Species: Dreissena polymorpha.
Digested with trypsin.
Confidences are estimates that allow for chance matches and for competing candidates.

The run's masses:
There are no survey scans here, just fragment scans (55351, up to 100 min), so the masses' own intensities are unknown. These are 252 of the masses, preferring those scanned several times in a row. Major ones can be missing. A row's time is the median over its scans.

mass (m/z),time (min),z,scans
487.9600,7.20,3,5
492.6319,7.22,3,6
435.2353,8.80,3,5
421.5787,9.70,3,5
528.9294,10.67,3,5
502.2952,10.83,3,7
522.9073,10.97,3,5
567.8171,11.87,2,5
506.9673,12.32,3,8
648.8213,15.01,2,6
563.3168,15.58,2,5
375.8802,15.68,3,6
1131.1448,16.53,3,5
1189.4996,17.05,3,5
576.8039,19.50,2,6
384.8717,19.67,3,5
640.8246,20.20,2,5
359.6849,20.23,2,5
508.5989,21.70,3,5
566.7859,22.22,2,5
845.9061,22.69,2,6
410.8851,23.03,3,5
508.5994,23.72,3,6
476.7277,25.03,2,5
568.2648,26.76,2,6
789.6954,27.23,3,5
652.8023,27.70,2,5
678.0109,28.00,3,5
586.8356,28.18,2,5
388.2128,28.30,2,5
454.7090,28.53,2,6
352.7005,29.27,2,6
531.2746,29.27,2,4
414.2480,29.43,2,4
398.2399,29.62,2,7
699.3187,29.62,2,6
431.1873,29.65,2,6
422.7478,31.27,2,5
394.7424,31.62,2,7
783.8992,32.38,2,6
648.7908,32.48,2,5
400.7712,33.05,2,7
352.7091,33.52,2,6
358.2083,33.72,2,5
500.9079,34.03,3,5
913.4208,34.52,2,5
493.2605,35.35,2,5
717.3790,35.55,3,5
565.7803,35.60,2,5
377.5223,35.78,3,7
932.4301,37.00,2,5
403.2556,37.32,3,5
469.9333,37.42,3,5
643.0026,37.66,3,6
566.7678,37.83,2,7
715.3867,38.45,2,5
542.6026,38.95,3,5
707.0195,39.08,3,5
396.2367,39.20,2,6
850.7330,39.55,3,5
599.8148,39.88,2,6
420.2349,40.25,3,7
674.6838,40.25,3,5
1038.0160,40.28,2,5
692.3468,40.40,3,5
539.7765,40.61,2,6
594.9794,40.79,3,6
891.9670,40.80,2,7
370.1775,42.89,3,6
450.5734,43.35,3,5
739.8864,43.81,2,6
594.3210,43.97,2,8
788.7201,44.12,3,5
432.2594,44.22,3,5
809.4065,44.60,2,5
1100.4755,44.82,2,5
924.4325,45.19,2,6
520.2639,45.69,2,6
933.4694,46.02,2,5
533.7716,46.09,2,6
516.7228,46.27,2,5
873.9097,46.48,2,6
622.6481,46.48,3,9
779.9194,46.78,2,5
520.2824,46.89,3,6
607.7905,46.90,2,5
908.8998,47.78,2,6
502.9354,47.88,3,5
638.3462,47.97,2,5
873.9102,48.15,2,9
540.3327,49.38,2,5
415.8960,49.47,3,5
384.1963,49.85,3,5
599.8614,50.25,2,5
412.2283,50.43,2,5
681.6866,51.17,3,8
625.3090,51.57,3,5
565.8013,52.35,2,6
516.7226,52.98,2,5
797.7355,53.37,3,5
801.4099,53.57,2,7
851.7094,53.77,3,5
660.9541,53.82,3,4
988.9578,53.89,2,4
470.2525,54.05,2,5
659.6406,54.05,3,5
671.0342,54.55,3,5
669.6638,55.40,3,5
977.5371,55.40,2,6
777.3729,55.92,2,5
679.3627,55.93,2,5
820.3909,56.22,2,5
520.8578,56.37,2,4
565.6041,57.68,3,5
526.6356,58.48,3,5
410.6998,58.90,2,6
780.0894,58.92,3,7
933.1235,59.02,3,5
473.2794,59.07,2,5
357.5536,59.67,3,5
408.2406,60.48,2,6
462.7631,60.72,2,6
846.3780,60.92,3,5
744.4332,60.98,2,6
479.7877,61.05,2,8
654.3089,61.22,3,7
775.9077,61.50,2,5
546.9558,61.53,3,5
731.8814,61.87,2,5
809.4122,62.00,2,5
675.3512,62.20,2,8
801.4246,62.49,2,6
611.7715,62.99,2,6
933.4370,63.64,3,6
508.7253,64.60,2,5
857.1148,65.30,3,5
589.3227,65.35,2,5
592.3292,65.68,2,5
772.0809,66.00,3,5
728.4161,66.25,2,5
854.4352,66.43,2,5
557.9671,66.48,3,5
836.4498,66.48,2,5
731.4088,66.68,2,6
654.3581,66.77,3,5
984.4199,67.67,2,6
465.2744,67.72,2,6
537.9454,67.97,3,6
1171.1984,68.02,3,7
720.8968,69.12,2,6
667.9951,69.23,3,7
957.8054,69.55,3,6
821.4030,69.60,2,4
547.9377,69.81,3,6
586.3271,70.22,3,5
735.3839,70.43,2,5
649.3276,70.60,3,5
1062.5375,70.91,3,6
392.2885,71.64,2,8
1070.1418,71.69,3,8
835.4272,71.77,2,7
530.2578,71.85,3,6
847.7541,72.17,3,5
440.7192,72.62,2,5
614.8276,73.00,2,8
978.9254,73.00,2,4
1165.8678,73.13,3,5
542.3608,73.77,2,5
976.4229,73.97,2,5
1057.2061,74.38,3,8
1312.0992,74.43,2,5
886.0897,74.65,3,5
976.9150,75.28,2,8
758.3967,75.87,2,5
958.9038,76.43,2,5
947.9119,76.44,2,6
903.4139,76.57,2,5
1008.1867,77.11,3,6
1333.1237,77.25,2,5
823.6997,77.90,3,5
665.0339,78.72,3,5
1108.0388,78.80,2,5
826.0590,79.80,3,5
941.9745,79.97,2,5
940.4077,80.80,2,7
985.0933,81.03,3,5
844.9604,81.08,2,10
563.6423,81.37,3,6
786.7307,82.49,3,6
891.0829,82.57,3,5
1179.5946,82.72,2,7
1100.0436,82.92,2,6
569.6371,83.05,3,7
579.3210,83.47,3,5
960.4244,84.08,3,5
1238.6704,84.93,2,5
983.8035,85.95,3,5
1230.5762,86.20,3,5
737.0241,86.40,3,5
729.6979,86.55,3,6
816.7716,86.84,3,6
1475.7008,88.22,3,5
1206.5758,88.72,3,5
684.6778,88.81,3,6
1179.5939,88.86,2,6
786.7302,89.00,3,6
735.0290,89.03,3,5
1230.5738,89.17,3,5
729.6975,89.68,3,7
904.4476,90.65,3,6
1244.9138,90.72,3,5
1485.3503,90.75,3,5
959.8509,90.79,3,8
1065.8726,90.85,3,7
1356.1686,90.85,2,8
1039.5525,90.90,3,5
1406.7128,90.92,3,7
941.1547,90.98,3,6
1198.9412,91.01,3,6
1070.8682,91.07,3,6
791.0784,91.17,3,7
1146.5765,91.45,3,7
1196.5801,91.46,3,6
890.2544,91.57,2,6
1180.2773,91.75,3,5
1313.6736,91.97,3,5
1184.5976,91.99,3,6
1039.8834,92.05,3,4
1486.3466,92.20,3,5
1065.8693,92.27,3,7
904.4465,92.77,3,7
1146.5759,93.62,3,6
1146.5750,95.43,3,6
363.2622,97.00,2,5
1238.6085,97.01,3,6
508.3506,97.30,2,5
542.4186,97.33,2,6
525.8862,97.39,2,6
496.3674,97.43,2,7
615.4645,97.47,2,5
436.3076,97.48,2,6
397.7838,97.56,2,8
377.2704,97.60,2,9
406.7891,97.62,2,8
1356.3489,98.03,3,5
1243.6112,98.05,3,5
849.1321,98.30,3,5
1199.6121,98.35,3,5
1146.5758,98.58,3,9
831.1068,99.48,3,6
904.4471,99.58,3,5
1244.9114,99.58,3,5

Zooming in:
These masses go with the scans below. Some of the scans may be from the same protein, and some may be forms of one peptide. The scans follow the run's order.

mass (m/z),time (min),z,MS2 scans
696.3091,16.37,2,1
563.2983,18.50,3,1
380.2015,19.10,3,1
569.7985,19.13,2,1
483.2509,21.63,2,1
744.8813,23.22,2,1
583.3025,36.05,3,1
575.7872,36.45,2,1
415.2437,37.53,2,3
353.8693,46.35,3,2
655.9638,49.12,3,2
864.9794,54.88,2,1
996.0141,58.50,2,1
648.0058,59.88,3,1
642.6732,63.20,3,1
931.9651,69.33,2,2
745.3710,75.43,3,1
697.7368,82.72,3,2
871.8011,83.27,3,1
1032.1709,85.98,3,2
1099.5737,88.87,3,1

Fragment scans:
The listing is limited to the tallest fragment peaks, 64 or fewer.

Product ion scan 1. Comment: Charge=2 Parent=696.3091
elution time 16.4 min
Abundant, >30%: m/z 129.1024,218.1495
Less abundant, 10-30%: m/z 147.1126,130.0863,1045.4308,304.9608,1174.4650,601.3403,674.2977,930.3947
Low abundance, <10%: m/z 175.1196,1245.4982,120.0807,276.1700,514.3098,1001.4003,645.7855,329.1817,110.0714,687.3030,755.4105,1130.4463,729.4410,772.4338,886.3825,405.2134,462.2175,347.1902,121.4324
Peptide: TPMEREADDEAK
Posterior probability: 0.90
Protein: ATP synthase subunit d, mitochondrial (DPMN_025155, A0A9D4LQS5)
Explained peaks: 129.1024 = y1-H2O; 218.1495 = y2; 147.1126 = y1; 130.0863 = y1-NH3; 1045.4308 = b9; 1174.4650 = b10; 930.3947 = b8; 1245.4982 = b11; 645.7855 = y11++; 329.1817 = y3-H2O; 687.3030 = parent-H2O++; 462.2175 = y4; 347.1902 = y3

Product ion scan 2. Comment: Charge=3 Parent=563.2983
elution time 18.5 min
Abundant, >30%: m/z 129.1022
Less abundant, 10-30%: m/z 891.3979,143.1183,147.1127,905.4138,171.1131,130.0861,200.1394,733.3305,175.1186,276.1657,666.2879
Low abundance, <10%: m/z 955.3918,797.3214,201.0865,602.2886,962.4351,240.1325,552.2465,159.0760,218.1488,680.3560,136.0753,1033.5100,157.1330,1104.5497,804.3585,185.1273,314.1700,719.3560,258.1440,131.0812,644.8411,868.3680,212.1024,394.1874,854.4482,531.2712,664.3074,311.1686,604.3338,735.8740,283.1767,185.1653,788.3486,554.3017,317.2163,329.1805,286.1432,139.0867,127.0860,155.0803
Peptide: AKEALAAKGEDSAEVAK
Posterior probability: 0.99
Protein: ATP synthase subunit d, mitochondrial (DPMN_025155, A0A9D4LQS5)
Explained peaks: 129.1022 = y1-H2O; 147.1127 = y1; 905.4138 = y9; 130.0861 = y1-NH3; 200.1394 = b2; 218.1488 = y2; 680.3560 = y14++; 1033.5100 = y10; 1104.5497 = y11; 314.1700 = int EAL; 719.3560 = y7; 644.8411 = y13++; 311.1686 = b3-H2O; 604.3338 = y6; 735.8740 = b15++; 317.2163 = y3; 329.1805 = b3
Likely interfering peptide: VASAMNTEM(ox)R [z=2] - 171.1131 = b2; 175.1186 = y1; 258.1440 = b3; 552.2465 = y4; 666.2879 = y5; 797.3214 = y6; 804.3585 = b8; 868.3680 = y7; 955.3918 = y8

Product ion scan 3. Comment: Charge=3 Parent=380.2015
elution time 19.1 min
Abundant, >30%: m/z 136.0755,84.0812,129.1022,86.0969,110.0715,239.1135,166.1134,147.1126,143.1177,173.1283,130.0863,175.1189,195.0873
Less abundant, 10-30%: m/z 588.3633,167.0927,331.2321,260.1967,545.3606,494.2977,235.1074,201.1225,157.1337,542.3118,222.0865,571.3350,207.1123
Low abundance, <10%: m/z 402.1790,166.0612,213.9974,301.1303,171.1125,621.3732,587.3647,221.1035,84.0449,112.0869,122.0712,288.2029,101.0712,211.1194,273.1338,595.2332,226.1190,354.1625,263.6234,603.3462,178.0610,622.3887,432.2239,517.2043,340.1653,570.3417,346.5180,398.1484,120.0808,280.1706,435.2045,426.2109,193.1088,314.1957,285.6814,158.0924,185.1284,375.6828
Peptide: THYDKYALK
Posterior probability: 0.99
Protein: ATP synthase subunit d, mitochondrial (DPMN_025155, A0A9D4LQS5)
Explained peaks: 136.0755 = immonium Y; 84.0812 = immonium K-NH3; 129.1022 = y1-H2O; 86.0969 = immonium L/I; 110.0715 = immonium H; 239.1135 = b2; 147.1126 = y1; 130.0863 = y1-NH3; 331.2321 = y3; 260.1967 = y2; 494.2977 = y4; 402.1790 = b3; 221.1035 = b2-H2O; 211.1194 = a2; 622.3887 = y5; 517.2043 = b4; 346.5180 = y8+++

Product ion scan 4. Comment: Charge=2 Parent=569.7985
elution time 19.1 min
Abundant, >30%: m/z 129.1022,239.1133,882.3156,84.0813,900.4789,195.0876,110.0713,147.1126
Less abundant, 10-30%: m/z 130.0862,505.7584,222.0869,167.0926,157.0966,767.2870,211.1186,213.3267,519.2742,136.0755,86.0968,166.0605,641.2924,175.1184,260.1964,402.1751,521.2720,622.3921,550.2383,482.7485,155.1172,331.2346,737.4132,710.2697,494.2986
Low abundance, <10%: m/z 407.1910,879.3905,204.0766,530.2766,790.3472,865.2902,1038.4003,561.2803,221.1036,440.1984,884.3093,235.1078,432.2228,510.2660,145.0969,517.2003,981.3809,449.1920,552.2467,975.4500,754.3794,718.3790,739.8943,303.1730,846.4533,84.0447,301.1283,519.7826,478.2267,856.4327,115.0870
The same neutral mass as scan 3, in a different charge state and at about the same time. Recurring here: scan 3's b2, b3, b4, y1, y2, y3, y4 and y5.
Peptide: THYDKYALK
Posterior probability: 0.99
Protein: ATP synthase subunit d, mitochondrial (DPMN_025155, A0A9D4LQS5)
Explained peaks: 129.1022 = y1-H2O; 239.1133 = b2; 84.0813 = immonium K-NH3; 900.4789 = y7; 110.0713 = immonium H; 147.1126 = y1; 130.0862 = y1-NH3; 211.1186 = a2; 519.2742 = y8++; 136.0755 = immonium Y; 86.0968 = immonium L/I; 260.1964 = y2; 402.1751 = b3; 622.3921 = y5; 331.2346 = y3; 737.4132 = y6; 494.2986 = y4; 407.1910 = int YDK; 879.3905 = b7; 790.3472 = b6-H2O; 561.2803 = parent-NH3++; 221.1036 = b2-H2O; 440.1984 = b7++; 235.1078 = int YA; 510.2660 = y8-H2O++; 517.2003 = b4; 975.4500 = b8-NH3; 301.1283 = int HY; 478.2267 = int DKYA

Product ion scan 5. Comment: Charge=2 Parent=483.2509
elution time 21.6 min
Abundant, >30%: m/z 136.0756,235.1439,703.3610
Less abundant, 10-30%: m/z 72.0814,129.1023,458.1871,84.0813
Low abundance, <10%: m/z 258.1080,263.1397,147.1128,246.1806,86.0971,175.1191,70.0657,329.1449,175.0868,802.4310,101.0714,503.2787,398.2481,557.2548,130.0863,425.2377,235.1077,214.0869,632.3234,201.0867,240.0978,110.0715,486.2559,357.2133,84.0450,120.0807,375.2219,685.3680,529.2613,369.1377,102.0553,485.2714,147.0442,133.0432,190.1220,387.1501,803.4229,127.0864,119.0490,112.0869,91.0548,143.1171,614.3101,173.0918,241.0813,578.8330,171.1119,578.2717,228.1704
Peptide: YVAEQEVK
Posterior probability: 0.99
Protein: ATP synthase subunit d, mitochondrial (DPMN_025155, A0A9D4LQS5)
Explained peaks: 136.0756 = immonium Y; 235.1439 = a2; 703.3610 = y6; 72.0814 = immonium V; 129.1023 = y1-H2O; 458.1871 = int AEQE; 84.0813 = immonium K-NH3; 258.1080 = int EQ; 263.1397 = b2; 147.1128 = y1; 246.1806 = y2; 329.1449 = int AEQ; 802.4310 = y7; 101.0714 = immonium Q; 503.2787 = y4; 130.0863 = y1-NH3; 632.3234 = y5; 201.0867 = int AE; 240.0978 = int EQ-H2O; 486.2559 = y4-NH3; 357.2133 = y3-H2O; 84.0450 = immonium E-H2O; 375.2219 = y3; 369.1377 = int EQE-H2O; 102.0553 = immonium E; 485.2714 = y4-H2O; 387.1501 = int EQE; 143.1171 = int VA-CO; 614.3101 = y5-H2O; 173.0918 = int AE-CO; 171.1119 = int VA; 228.1704 = y2-H2O

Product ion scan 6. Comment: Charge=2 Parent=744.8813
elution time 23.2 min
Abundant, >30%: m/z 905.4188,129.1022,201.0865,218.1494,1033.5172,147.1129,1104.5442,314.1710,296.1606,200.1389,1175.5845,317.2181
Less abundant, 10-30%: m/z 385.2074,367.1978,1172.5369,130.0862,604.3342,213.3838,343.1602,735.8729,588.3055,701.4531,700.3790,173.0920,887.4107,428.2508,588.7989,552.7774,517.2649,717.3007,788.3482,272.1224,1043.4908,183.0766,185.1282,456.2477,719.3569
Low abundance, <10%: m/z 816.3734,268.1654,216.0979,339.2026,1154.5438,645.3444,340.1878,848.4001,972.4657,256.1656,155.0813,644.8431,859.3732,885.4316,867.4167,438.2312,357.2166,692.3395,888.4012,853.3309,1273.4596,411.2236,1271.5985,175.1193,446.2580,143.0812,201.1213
Against scan 2, this peptide measures about 199.13 Da lighter. The peaks in common include that scan's y2, y3, y6, y7, y9, y10, y11 and y13++.
Peptide: EALAAKGEDSAEVAK
Posterior probability: 0.99
Protein: ATP synthase subunit d, mitochondrial (DPMN_025155, A0A9D4LQS5)
Explained peaks: 905.4188 = y9; 129.1022 = y1-H2O; 201.0865 = b2; 218.1494 = y2; 1033.5172 = y10; 147.1129 = y1; 1104.5442 = y11; 314.1710 = b3; 296.1606 = b3-H2O; 200.1389 = y2-H2O; 1175.5845 = y12; 317.2181 = y3; 385.2074 = b4; 367.1978 = b4-H2O; 1172.5369 = b12; 130.0862 = y1-NH3; 604.3342 = y6; 735.8729 = parent-H2O++; 588.3055 = y12++; 173.0920 = a2; 887.4107 = y9-H2O; 428.2508 = y4-H2O; 552.7774 = y11++; 517.2649 = y10++; 1043.4908 = b11; 183.0766 = b2-H2O; 185.1282 = int AL; 456.2477 = b5; 719.3569 = y7; 1154.5438 = b12-H2O; 645.3444 = y13++ isotope; 848.4001 = y8; 972.4657 = b10; 256.1656 = int ALA; 644.8431 = y13++; 885.4316 = b9; 867.4167 = b9-H2O; 438.2312 = b5-H2O; 888.4012 = y9-NH3; 1271.5985 = b13; 446.2580 = y4; 143.0812 = int AA; 201.1213 = y2-NH3

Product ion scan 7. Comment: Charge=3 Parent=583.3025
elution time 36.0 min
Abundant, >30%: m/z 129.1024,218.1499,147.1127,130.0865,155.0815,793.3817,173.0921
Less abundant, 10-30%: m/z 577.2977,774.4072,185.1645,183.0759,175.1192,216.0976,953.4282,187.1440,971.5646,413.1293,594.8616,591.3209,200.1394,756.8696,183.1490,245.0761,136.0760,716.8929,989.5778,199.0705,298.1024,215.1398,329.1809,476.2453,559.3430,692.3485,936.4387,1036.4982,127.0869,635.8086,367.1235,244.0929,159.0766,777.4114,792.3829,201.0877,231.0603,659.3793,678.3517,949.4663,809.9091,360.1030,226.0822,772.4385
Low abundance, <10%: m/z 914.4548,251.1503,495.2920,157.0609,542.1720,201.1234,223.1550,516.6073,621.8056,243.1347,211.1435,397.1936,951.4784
Peptide: EADDEAKYRPLIEAK
Posterior probability: 0.99
Protein: ATP synthase subunit d, mitochondrial (DPMN_025155, A0A9D4LQS5)
Explained peaks: 129.1024 = y1-H2O; 218.1499 = y2; 147.1127 = y1; 130.0865 = y1-NH3; 173.0921 = a2; 577.2977 = parent-H2O+++; 774.4072 = y13++; 183.0759 = b2-H2O; 971.5646 = y8-H2O; 413.1293 = b4-H2O; 594.8616 = y10++; 200.1394 = y2-H2O; 756.8696 = b13-H2O++; 183.1490 = int PL-CO; 245.0761 = int DE; 136.0760 = immonium Y; 716.8929 = y12++; 989.5778 = y8; 298.1024 = b3-H2O; 215.1398 = int IE-CO; 329.1809 = y3-H2O; 559.3430 = y9++; 692.3485 = b12-H2O++; 635.8086 = b11-H2O++; 792.3829 = b14-H2O++; 201.0877 = b2; 231.0603 = int DD; 659.3793 = y11++; 360.1030 = int DDE; 495.2920 = y8++; 542.1720 = b5-H2O; 201.1234 = y2-NH3; 516.6073 = y13+++; 243.1347 = int IE; 211.1435 = int PL

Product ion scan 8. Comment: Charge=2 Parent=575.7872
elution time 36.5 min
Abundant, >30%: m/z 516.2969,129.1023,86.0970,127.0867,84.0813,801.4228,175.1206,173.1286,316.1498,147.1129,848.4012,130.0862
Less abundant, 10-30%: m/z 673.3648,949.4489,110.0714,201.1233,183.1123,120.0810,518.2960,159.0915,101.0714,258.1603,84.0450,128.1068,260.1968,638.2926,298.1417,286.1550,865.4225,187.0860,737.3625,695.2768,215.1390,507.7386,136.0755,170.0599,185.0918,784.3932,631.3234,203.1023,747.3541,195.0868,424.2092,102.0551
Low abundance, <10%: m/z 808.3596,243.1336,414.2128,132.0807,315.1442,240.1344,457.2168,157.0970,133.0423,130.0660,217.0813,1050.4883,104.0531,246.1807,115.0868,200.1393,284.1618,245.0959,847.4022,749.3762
Peptide: VWQVSM(ox)AASR
Posterior probability: 0.99
Protein: Small ribosomal subunit protein RACK1 (DPMN_025472, A0A9D4LPD0)
Explained peaks: 801.4228 = y8-CH4SO; 175.1206 = y1; 848.4012 = y8-NH3; 673.3648 = y7-CH4SO; 159.0915 = immonium W; 101.0714 = immonium Q; 258.1603 = a2; 84.0450 = immonium Q-NH3; 638.2926 = y6; 286.1550 = b2; 865.4225 = y8; 737.3625 = y7; 747.3541 = b6; 424.2092 = y8-H2O++; 414.2128 = b3; 104.0531 = immonium M; 847.4022 = y8-H2O

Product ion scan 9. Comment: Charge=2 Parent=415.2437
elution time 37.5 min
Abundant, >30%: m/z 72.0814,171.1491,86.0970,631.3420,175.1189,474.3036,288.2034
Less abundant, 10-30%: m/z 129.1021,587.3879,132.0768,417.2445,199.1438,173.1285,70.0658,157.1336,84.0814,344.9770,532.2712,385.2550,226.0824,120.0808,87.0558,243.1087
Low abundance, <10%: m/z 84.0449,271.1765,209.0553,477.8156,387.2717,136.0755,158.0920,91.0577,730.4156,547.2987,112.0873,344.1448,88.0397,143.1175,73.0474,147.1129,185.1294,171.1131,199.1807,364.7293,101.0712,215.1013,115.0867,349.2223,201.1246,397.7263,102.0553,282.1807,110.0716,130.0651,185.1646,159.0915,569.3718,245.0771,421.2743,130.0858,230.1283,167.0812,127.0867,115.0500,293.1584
Peptide: VVVDELR
Posterior probability: 0.99
Protein: Small ribosomal subunit protein RACK1 (DPMN_025472, A0A9D4LPD0)
Explained peaks: 72.0814 = immonium V; 171.1491 = a2; 86.0970 = immonium L/I; 631.3420 = y5; 175.1189 = y1; 288.2034 = y2; 417.2445 = y3; 199.1438 = b2; 532.2712 = y4; 84.0449 = immonium E-H2O; 271.1765 = y2-NH3; 158.0920 = y1-NH3; 730.4156 = y6; 112.0873 = immonium R-NH3; 344.1448 = int VDE; 88.0397 = immonium D; 215.1013 = int VD; 102.0553 = immonium E; 245.0771 = int DE

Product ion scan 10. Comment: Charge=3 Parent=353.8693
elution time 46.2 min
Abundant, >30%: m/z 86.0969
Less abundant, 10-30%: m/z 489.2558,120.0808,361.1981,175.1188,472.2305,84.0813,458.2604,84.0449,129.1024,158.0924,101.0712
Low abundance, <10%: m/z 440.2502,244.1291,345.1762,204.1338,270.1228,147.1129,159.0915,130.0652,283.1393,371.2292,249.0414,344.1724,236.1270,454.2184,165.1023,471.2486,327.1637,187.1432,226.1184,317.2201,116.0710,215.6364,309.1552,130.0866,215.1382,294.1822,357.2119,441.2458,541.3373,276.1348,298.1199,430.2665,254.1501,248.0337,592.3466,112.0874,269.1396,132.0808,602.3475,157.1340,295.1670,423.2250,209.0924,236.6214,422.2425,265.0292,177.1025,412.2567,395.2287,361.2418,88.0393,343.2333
Peptide: DKTLIQWR
Posterior probability: 0.99
Protein: Small ribosomal subunit protein RACK1 (DPMN_025472, A0A9D4LPD0)
Explained peaks: 86.0969 = immonium L/I; 489.2558 = y3; 361.1981 = y2; 175.1188 = y1; 472.2305 = y3-NH3; 84.0813 = immonium K-NH3; 458.2604 = b4; 84.0449 = immonium Q-NH3; 158.0924 = y1-NH3; 101.0712 = immonium Q; 440.2502 = b4-H2O; 244.1291 = b2; 345.1762 = b3; 159.0915 = immonium W; 344.1724 = y2-NH3; 471.2486 = y3-H2O; 327.1637 = b3-H2O; 187.1432 = int TL-CO; 226.1184 = b2-H2O; 215.1382 = int TL; 430.2665 = a4; 112.0874 = immonium R-NH3; 236.6214 = y3-NH3++; 88.0393 = a1; 343.2333 = int KTL

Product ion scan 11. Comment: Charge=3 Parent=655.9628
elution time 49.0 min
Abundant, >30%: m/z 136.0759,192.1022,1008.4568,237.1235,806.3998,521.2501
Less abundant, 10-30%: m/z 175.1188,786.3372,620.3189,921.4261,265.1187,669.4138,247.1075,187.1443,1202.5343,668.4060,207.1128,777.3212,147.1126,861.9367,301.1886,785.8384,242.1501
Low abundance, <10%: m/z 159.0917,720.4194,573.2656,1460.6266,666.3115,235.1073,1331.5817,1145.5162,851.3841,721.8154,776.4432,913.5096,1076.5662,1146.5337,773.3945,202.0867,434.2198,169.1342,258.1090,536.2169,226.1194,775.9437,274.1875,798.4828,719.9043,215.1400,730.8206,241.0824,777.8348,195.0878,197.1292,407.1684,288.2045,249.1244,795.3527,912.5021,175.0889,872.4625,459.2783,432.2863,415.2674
Peptide: YTIQEEGHSDWVSC(cam)VR
Posterior probability: 0.99
Protein: Small ribosomal subunit protein RACK1 (DPMN_025472, A0A9D4LPD0)
Explained peaks: 136.0759 = immonium Y; 1008.4568 = y8; 237.1235 = a2; 806.3998 = y6; 521.2501 = y4; 175.1188 = y1; 786.3372 = y13-NH3++; 620.3189 = y5; 921.4261 = y7; 265.1187 = b2; 247.1075 = b2-H2O; 187.1443 = int TI-CO; 1202.5343 = y10; 785.8384 = y13-H2O++; 242.1501 = int IQ; 159.0917 = immonium W; 573.2656 = y9++; 1460.6266 = y12; 1331.5817 = y11; 1145.5162 = y9; 851.3841 = y14++; 721.8154 = y12-H2O++; 434.2198 = y3; 258.1090 = int QE; 274.1875 = y2; 215.1400 = int TI; 730.8206 = y12++; 195.0878 = int GH; 197.1292 = int TI-H2O

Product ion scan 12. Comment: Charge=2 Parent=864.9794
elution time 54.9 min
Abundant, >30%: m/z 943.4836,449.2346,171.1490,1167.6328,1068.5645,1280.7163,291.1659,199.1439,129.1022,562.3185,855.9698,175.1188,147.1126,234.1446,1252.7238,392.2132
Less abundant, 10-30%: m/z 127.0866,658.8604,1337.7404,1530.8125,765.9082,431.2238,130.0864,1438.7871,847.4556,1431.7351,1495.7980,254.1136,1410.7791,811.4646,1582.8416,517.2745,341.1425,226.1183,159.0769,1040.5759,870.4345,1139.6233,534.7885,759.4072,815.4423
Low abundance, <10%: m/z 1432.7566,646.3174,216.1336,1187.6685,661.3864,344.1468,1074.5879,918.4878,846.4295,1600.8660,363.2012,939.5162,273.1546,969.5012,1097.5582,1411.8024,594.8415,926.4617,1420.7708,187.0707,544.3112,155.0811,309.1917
Compared with scan 9, the neutral mass is about 899.47 Da heavier. Recurring here: that scan's b2. Moved by the same mass: scan 9's y1 to 1074.5879 (y10 here), y2 to 1187.6685 (y11 here), y4 to 1431.7351 (y13 here), y5 to 1530.8125 (y14 here).
Peptide: VVVDELRQEVIGTGSK
Posterior probability: 0.99
Protein: Small ribosomal subunit protein RACK1 (DPMN_025472, A0A9D4LPD0)
Explained peaks: 449.2346 = y5; 171.1490 = a2; 1167.6328 = b10; 1068.5645 = b9; 1280.7163 = b11; 291.1659 = y3; 199.1439 = b2; 129.1022 = y1-H2O; 562.3185 = y6; 855.9698 = parent-H2O++; 147.1126 = y1; 234.1446 = y2; 1252.7238 = a11; 392.2132 = y4; 658.8604 = y12++; 1337.7404 = b12; 1530.8125 = y14; 765.9082 = y14++; 431.2238 = y5-H2O; 130.0864 = y1-NH3; 1438.7871 = b13; 1431.7351 = y13; 1495.7980 = b14; 811.4646 = b7; 1582.8416 = b15; 159.0769 = int GT; 1040.5759 = a9; 534.7885 = b9++; 815.4423 = y15++; 216.1336 = y2-H2O; 1187.6685 = y11; 661.3864 = y7; 344.1468 = int VDE; 1074.5879 = y10; 918.4878 = y9; 939.5162 = b8; 273.1546 = y3-H2O; 1420.7708 = b13-H2O; 544.3112 = y6-H2O

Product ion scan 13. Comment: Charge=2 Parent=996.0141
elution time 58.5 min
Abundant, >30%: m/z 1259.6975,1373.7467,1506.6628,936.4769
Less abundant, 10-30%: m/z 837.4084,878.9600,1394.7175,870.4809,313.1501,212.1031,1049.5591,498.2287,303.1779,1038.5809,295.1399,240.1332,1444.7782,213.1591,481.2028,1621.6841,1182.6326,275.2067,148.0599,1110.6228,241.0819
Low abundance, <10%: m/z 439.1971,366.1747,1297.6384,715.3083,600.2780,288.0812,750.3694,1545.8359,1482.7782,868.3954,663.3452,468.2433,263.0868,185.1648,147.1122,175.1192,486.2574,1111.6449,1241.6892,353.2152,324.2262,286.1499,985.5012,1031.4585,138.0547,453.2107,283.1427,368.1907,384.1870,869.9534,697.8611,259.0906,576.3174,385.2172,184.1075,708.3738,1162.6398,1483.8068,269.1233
Peptide: FSPNTANPIIVSSSWDKK
Posterior probability: 0.99
Protein: Small ribosomal subunit protein RACK1 (DPMN_025472, A0A9D4LPD0)
Explained peaks: 1259.6975 = y11; 1373.7467 = y12; 936.4769 = y8; 837.4084 = y7; 878.9600 = y16++; 313.1501 = int PNT; 212.1031 = int PN; 1049.5591 = y9; 498.2287 = int PNTAN; 295.1399 = int PNT-H2O; 1444.7782 = y13; 213.1591 = int IV; 275.2067 = y2; 715.3083 = b7-NH3; 600.2780 = b6-H2O; 750.3694 = y6; 1545.8359 = y14; 663.3452 = y5; 185.1648 = int IV-CO; 147.1122 = y1; 1241.6892 = y11-H2O; 324.2262 = int PII; 384.1870 = int PNTA; 869.9534 = y16-H2O++; 576.3174 = y4; 184.1075 = int PN-CO; 1162.6398 = y10
Likely interfering peptide: EKIDPTNYYWYTDQR [z=2] - 175.1192 = y1; 303.1779 = y2; 486.2574 = b4; 868.3954 = y6; 1031.4585 = y7; 1506.6628 = y11; 1621.6841 = y12

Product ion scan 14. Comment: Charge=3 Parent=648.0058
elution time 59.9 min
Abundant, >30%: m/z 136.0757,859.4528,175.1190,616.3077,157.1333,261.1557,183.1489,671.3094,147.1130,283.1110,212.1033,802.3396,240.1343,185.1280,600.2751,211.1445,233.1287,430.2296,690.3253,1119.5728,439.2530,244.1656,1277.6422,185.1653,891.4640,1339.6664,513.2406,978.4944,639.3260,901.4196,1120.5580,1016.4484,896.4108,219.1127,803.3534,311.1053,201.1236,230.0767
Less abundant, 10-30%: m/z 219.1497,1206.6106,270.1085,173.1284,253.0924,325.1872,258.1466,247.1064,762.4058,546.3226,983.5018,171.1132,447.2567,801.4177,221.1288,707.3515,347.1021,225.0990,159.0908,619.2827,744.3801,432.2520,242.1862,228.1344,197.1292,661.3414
Peptide: M(ox)YSALKIPYPTDVSNVK
Posterior probability: 0.99
Protein: ATP synthase subunit d, mitochondrial (DPMN_025155, A0A9D4LQS5)
Explained peaks: 136.0757 = immonium Y; 859.4528 = y8; 147.1130 = y1; 283.1110 = a2; 430.2296 = y8++; 690.3253 = b12-NH3++; 1119.5728 = y10; 311.1053 = b2; 247.1064 = b2-CH4SO; 762.4058 = y7; 546.3226 = y5; 447.2567 = y4; 744.3801 = y7-H2O; 661.3414 = y6

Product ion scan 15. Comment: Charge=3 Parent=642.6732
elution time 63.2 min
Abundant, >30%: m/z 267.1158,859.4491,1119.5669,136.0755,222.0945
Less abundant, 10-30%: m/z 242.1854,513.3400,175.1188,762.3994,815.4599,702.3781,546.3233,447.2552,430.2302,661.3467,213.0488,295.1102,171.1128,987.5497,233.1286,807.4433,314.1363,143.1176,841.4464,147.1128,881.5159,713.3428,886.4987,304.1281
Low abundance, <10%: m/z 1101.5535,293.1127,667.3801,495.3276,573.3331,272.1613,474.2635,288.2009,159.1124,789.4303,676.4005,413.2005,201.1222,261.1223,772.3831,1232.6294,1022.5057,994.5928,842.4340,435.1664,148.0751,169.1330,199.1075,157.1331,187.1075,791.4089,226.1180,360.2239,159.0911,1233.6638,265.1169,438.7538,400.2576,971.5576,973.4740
Compared with scan 14, the neutral mass is about 16.00 Da lighter. Shared peaks include that scan's y1, y4, y5, y6, y7, y8, y8++ and y10. Shifted by that mass: scan 14's b2 to 295.1102.
Peptide: MYSALKIPYPTDVSNVK
Posterior probability: 0.99
Protein: ATP synthase subunit d, mitochondrial (DPMN_025155, A0A9D4LQS5)
Explained peaks: 267.1158 = a2; 859.4491 = y8; 1119.5669 = y10; 136.0755 = immonium Y; 242.1854 = int LK; 762.3994 = y7; 546.3233 = y5; 447.2552 = y4; 430.2302 = y8++; 661.3467 = y6; 295.1102 = b2; 171.1128 = int PT-CO; 233.1286 = int PY-CO; 807.4433 = b7; 314.1363 = int PTD; 841.4464 = y8-H2O; 147.1128 = y1; 1101.5535 = y10-H2O; 272.1613 = int SAL; 159.1124 = int VS-CO; 789.4303 = b7-H2O; 413.2005 = int PTDV; 261.1223 = int PY; 1022.5057 = y9; 842.4340 = y8-NH3; 435.1664 = b4-H2O; 199.1075 = int PT; 187.1075 = int VS; 360.2239 = y3; 400.2576 = int SALK

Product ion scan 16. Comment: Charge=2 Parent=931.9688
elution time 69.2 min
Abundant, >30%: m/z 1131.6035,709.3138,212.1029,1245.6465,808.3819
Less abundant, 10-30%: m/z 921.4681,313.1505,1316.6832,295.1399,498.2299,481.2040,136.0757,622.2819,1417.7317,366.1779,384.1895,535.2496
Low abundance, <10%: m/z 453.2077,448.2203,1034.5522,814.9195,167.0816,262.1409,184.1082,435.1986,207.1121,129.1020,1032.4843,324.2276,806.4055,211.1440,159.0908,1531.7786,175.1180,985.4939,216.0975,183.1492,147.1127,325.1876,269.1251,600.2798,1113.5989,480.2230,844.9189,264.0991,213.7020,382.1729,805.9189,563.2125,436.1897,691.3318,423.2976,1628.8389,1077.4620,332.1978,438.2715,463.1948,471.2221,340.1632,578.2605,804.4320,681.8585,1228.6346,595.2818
Relative to scan 13, the neutral mass is about 128.09 Da lighter. Shared peaks include scan 13's y1. Moved by the same mass: scan 13's y4 to 448.2203 (y3 here), y5 to 535.2496 (y4 here), y6 to 622.2819 (y5 here), y7 to 709.3138 (y6 here), y8 to 808.3819 (y7 here).
Peptide: FSPNTANPIIVSSSWDK
Posterior probability: 0.99
Protein: Small ribosomal subunit protein RACK1 (DPMN_025472, A0A9D4LPD0)
Explained peaks: 1131.6035 = y10; 709.3138 = y6; 212.1029 = int PN; 1245.6465 = y11; 808.3819 = y7; 921.4681 = y8; 313.1505 = int PNT; 1316.6832 = y12; 295.1399 = int PNT-H2O; 498.2299 = int PNTAN; 622.2819 = y5; 1417.7317 = y13; 384.1895 = int PNTA; 535.2496 = y4; 448.2203 = y3; 1034.5522 = y9; 814.9195 = y15++; 262.1409 = y2; 184.1082 = int PN-CO; 207.1121 = a2; 129.1020 = y1-H2O; 324.2276 = int PII; 806.4055 = y15-NH3++; 211.1440 = int PI; 159.0908 = immonium W; 1531.7786 = y14; 216.0975 = int NT; 183.1492 = int PI-CO; 147.1127 = y1; 325.1876 = int NPI; 600.2798 = b6-H2O; 1113.5989 = y10-H2O; 805.9189 = y15-H2O++; 423.2976 = int PIIV; 1628.8389 = y15; 438.2715 = int NPII; 595.2818 = int PNTANP

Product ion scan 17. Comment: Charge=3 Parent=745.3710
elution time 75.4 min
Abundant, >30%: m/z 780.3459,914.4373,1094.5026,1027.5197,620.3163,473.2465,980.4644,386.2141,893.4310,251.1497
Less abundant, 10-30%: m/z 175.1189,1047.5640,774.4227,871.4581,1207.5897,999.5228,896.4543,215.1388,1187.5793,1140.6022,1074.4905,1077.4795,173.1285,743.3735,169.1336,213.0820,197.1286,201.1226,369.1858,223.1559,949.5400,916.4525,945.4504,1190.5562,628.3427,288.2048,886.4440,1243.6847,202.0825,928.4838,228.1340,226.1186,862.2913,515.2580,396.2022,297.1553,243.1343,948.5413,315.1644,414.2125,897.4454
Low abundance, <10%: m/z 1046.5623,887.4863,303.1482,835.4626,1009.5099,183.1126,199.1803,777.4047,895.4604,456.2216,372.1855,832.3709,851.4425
Peptide: HLYTLDGGGIINSLC(cam)FSPNR
Posterior probability: 0.99
Protein: Small ribosomal subunit protein RACK1 (DPMN_025472, A0A9D4LPD0)
Explained peaks: 780.3459 = y6; 914.4373 = b9; 1094.5026 = y9; 1027.5197 = b10; 620.3163 = y5; 473.2465 = y4; 980.4644 = y8; 386.2141 = y3; 893.4310 = y7; 251.1497 = b2; 175.1189 = y1; 1207.5897 = y10; 999.5228 = a10; 215.1388 = int TL; 1140.6022 = b11; 1077.4795 = y9-NH3; 173.1285 = int SL-CO; 743.3735 = b6; 197.1286 = int TL-H2O; 201.1226 = int SL; 369.1858 = y3-NH3; 223.1559 = a2; 1190.5562 = y10-NH3; 628.3427 = b5; 886.4440 = a9; 202.0825 = int NS; 228.1340 = int IN; 515.2580 = b4; 396.2022 = b3-H2O; 297.1553 = int INS-H2O; 315.1644 = int INS; 414.2125 = b3; 1009.5099 = b10-H2O; 183.1126 = int SL-H2O; 456.2216 = y4-NH3; 372.1855 = b6++

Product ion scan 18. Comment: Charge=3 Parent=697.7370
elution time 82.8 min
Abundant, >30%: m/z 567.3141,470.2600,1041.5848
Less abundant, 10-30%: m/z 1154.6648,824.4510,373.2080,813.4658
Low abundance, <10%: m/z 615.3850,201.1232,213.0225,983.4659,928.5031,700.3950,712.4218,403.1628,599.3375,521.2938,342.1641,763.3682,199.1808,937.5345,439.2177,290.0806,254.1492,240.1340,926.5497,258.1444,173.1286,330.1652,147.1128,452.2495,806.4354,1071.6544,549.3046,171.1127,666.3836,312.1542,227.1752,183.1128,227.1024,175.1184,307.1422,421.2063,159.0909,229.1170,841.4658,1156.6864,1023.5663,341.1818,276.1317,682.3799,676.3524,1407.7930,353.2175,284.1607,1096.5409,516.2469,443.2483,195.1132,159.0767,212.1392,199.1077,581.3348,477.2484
Peptide: LSEIKEILDIIGTVPPPEK
Posterior probability: 0.99
Protein: ATP synthase subunit d, mitochondrial (DPMN_025155, A0A9D4LQS5)
Explained peaks: 567.3141 = y5; 470.2600 = y4; 1041.5848 = b9; 1154.6648 = b10; 824.4510 = y8; 373.2080 = y3; 813.4658 = b7; 201.1232 = b2; 700.3950 = b6; 521.2938 = b9++; 199.1808 = int IL-CO; 937.5345 = y9; 926.5497 = b8; 258.1444 = y2-H2O; 173.1286 = a2; 330.1652 = b3; 147.1128 = y1; 452.2495 = y4-H2O; 806.4354 = y8-H2O; 549.3046 = y5-H2O; 171.1127 = int IG; 666.3836 = y6; 312.1542 = b3-H2O; 227.1752 = int IL; 183.1128 = b2-H2O; 227.1024 = int PE; 421.2063 = int PPPE; 229.1170 = int LD; 1023.5663 = b9-H2O; 682.3799 = b6-H2O; 284.1607 = y5++; 443.2483 = b4; 195.1132 = int PP; 159.0767 = int GT; 199.1077 = int PE-CO

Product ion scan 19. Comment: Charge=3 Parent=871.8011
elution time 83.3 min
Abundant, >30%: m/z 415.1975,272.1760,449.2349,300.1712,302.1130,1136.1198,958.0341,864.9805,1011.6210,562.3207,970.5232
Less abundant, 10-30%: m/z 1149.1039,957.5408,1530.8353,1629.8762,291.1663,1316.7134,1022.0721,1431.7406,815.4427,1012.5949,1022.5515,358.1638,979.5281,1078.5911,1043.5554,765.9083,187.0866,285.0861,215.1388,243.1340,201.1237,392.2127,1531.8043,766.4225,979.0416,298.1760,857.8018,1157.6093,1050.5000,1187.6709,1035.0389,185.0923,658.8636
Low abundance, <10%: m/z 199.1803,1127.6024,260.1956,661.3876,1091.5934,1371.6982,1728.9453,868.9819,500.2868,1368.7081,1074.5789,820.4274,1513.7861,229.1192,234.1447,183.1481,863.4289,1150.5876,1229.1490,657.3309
Compared with scan 12, this peptide measures about 884.44 Da heavier. Shared peaks include scan 12's y6, y7, y10, y11, y12++, y13, y14++ and y15++.
Peptide: IWDLEGK(carb)VVVDELRQEVIGTGSK
Posterior probability: 0.90
Protein: Small ribosomal subunit protein RACK1 (DPMN_025472, A0A9D4LPD0)
Explained peaks: 415.1975 = b3; 272.1760 = a2; 449.2349 = y5; 300.1712 = b2; 302.1130 = int WD; 864.9805 = y16++; 562.3207 = y6; 970.5232 = y18-NH3++; 1149.1039 = y21-NH3++; 1629.8762 = y15; 291.1663 = y3; 1316.7134 = y12; 1431.7406 = y13; 815.4427 = y15++; 1043.5554 = y19++; 765.9083 = y14++; 215.1388 = int LE-CO; 243.1340 = int LE; 201.1237 = int DL-CO; 392.2127 = y4; 979.0416 = y18++; 1157.6093 = y21++; 1187.6709 = y11; 1035.0389 = y19-NH3++; 658.8636 = y12++; 661.3876 = y7; 1091.5934 = y20-NH3++; 1728.9453 = y16; 1074.5789 = y10; 1513.7861 = y14-NH3; 229.1192 = int DL; 234.1447 = y2; 657.3309 = b5

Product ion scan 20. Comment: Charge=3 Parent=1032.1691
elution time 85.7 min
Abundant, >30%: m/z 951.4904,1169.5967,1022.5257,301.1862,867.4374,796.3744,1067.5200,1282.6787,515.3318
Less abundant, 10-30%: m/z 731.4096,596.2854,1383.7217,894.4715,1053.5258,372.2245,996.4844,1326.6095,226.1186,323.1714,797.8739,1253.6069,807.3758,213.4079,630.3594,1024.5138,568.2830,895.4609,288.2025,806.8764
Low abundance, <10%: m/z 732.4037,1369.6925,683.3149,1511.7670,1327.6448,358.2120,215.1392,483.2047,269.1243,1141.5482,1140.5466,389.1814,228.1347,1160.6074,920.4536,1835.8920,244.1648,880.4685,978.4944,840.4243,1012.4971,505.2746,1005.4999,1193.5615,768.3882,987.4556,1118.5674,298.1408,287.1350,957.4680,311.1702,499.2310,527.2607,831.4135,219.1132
Peptide: AEPPQC(cam)ISLAWSADGQTLFAGYTDNLIR
Posterior probability: 0.99
Protein: Small ribosomal subunit protein RACK1 (DPMN_025472, A0A9D4LPD0)
Explained peaks: 951.4904 = y8; 1169.5967 = y10; 1022.5257 = y9; 796.3744 = b7; 1067.5200 = b10; 1282.6787 = y11; 515.3318 = y4; 731.4096 = y6; 596.2854 = int PPQC(cam)I; 1383.7217 = y12; 894.4715 = y7; 996.4844 = b9; 226.1186 = int PQ; 323.1714 = int PPQ; 1253.6069 = b11; 630.3594 = y5; 288.2025 = y2; 683.3149 = int PPQC(cam)IS; 215.1392 = int TL; 483.2047 = int PPQC(cam); 269.1243 = int GQT-H2O; 1141.5482 = y21-NH3++; 228.1347 = int NL; 1005.4999 = y9-NH3; 298.1408 = b3; 287.1350 = int GQT; 499.2310 = int PQC(cam)I; 219.1132 = int FA

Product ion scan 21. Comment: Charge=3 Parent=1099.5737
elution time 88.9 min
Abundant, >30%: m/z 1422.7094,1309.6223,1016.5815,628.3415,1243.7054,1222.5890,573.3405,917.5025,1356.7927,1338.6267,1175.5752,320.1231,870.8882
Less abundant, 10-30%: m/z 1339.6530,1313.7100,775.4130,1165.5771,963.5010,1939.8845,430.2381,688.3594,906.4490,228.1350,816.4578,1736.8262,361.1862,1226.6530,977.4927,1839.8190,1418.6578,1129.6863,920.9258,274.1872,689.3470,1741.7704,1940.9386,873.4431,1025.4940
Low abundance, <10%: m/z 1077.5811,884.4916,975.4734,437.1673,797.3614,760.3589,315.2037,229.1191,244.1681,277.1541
Peptide: DGFISAAERDIYTGDEVVINIVTKDGIEVR picked at isotope +2
Posterior probability: 0.90
Protein: Proteasome subunit beta (DPMN_080736, A0A9D3YVR2)
Explained peaks: 1016.5815 = y9; 1243.7054 = y11; 573.3405 = y5; 917.5025 = y8; 1356.7927 = y12; 1338.6267 = b12; 1175.5752 = b11; 320.1231 = b3; 870.8882 = b16++; 688.3594 = y6; 228.1350 = int IN; 816.4578 = y7; 1226.6530 = y11-NH3; 1839.8190 = b17; 274.1872 = y2; 437.1673 = int YTGD; 797.3614 = b15-H2O++; 229.1191 = int DI; 277.1541 = int IY

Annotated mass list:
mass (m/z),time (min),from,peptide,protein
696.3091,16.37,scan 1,TPMEREADDEAK,"ATP synthase subunit d, mitochondrial (A0A9D4LQS5)"
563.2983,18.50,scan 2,AKEALAAKGEDSAEVAK,"ATP synthase subunit d, mitochondrial (A0A9D4LQS5)"
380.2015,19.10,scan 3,THYDKYALK,"ATP synthase subunit d, mitochondrial (A0A9D4LQS5)"
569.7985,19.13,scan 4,THYDKYALK,"ATP synthase subunit d, mitochondrial (A0A9D4LQS5)"
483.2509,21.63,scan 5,YVAEQEVK,"ATP synthase subunit d, mitochondrial (A0A9D4LQS5)"
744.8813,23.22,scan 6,EALAAKGEDSAEVAK,"ATP synthase subunit d, mitochondrial (A0A9D4LQS5)"
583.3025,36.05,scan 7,EADDEAKYRPLIEAK,"ATP synthase subunit d, mitochondrial (A0A9D4LQS5)"
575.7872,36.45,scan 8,VWQVSM(ox)AASR,Small ribosomal subunit protein RACK1 (A0A9D4LPD0)
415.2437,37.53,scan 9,VVVDELR,Small ribosomal subunit protein RACK1 (A0A9D4LPD0)
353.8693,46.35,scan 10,DKTLIQWR,Small ribosomal subunit protein RACK1 (A0A9D4LPD0)
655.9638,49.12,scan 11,YTIQEEGHSDWVSC(cam)VR,Small ribosomal subunit protein RACK1 (A0A9D4LPD0)
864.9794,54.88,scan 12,VVVDELRQEVIGTGSK,Small ribosomal subunit protein RACK1 (A0A9D4LPD0)
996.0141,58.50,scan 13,FSPNTANPIIVSSSWDKK,Small ribosomal subunit protein RACK1 (A0A9D4LPD0)
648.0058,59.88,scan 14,M(ox)YSALKIPYPTDVSNVK,"ATP synthase subunit d, mitochondrial (A0A9D4LQS5)"
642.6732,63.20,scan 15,MYSALKIPYPTDVSNVK,"ATP synthase subunit d, mitochondrial (A0A9D4LQS5)"
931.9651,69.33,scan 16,FSPNTANPIIVSSSWDK,Small ribosomal subunit protein RACK1 (A0A9D4LPD0)
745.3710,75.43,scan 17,HLYTLDGGGIINSLC(cam)FSPNR,Small ribosomal subunit protein RACK1 (A0A9D4LPD0)
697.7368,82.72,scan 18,LSEIKEILDIIGTVPPPEK,"ATP synthase subunit d, mitochondrial (A0A9D4LQS5)"
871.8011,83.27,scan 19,IWDLEGK(carb)VVVDELRQEVIGTGSK,Small ribosomal subunit protein RACK1 (A0A9D4LPD0)
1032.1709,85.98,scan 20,AEPPQC(cam)ISLAWSADGQTLFAGYTDNLIR,Small ribosomal subunit protein RACK1 (A0A9D4LPD0)
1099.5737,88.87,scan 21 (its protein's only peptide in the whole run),DGFISAAERDIYTGDEVVINIVTKDGIEVR picked at isotope +2,Proteasome subunit beta (A0A9D3YVR2) (rests on one peptide)

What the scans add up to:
- Scans 1, 2, 3, 4, 5, 6, 7, 14, 15 and 18: 8 peptides of ATP synthase subunit d, mitochondrial (DPMN_025155, A0A9D4LQS5). These scans cover residues 33-41, 73-89, 106-132, 185-204 and 206-222 of its 224 residues.
- Scans 8, 9, 10, 11, 12, 13, 16, 17, 19 and 20: 10 peptides of Small ribosomal subunit protein RACK1 (DPMN_025472, A0A9D4LPD0). These scans cover residues 33-40, 136-169, 222-241 and 254-314 of its 314 residues.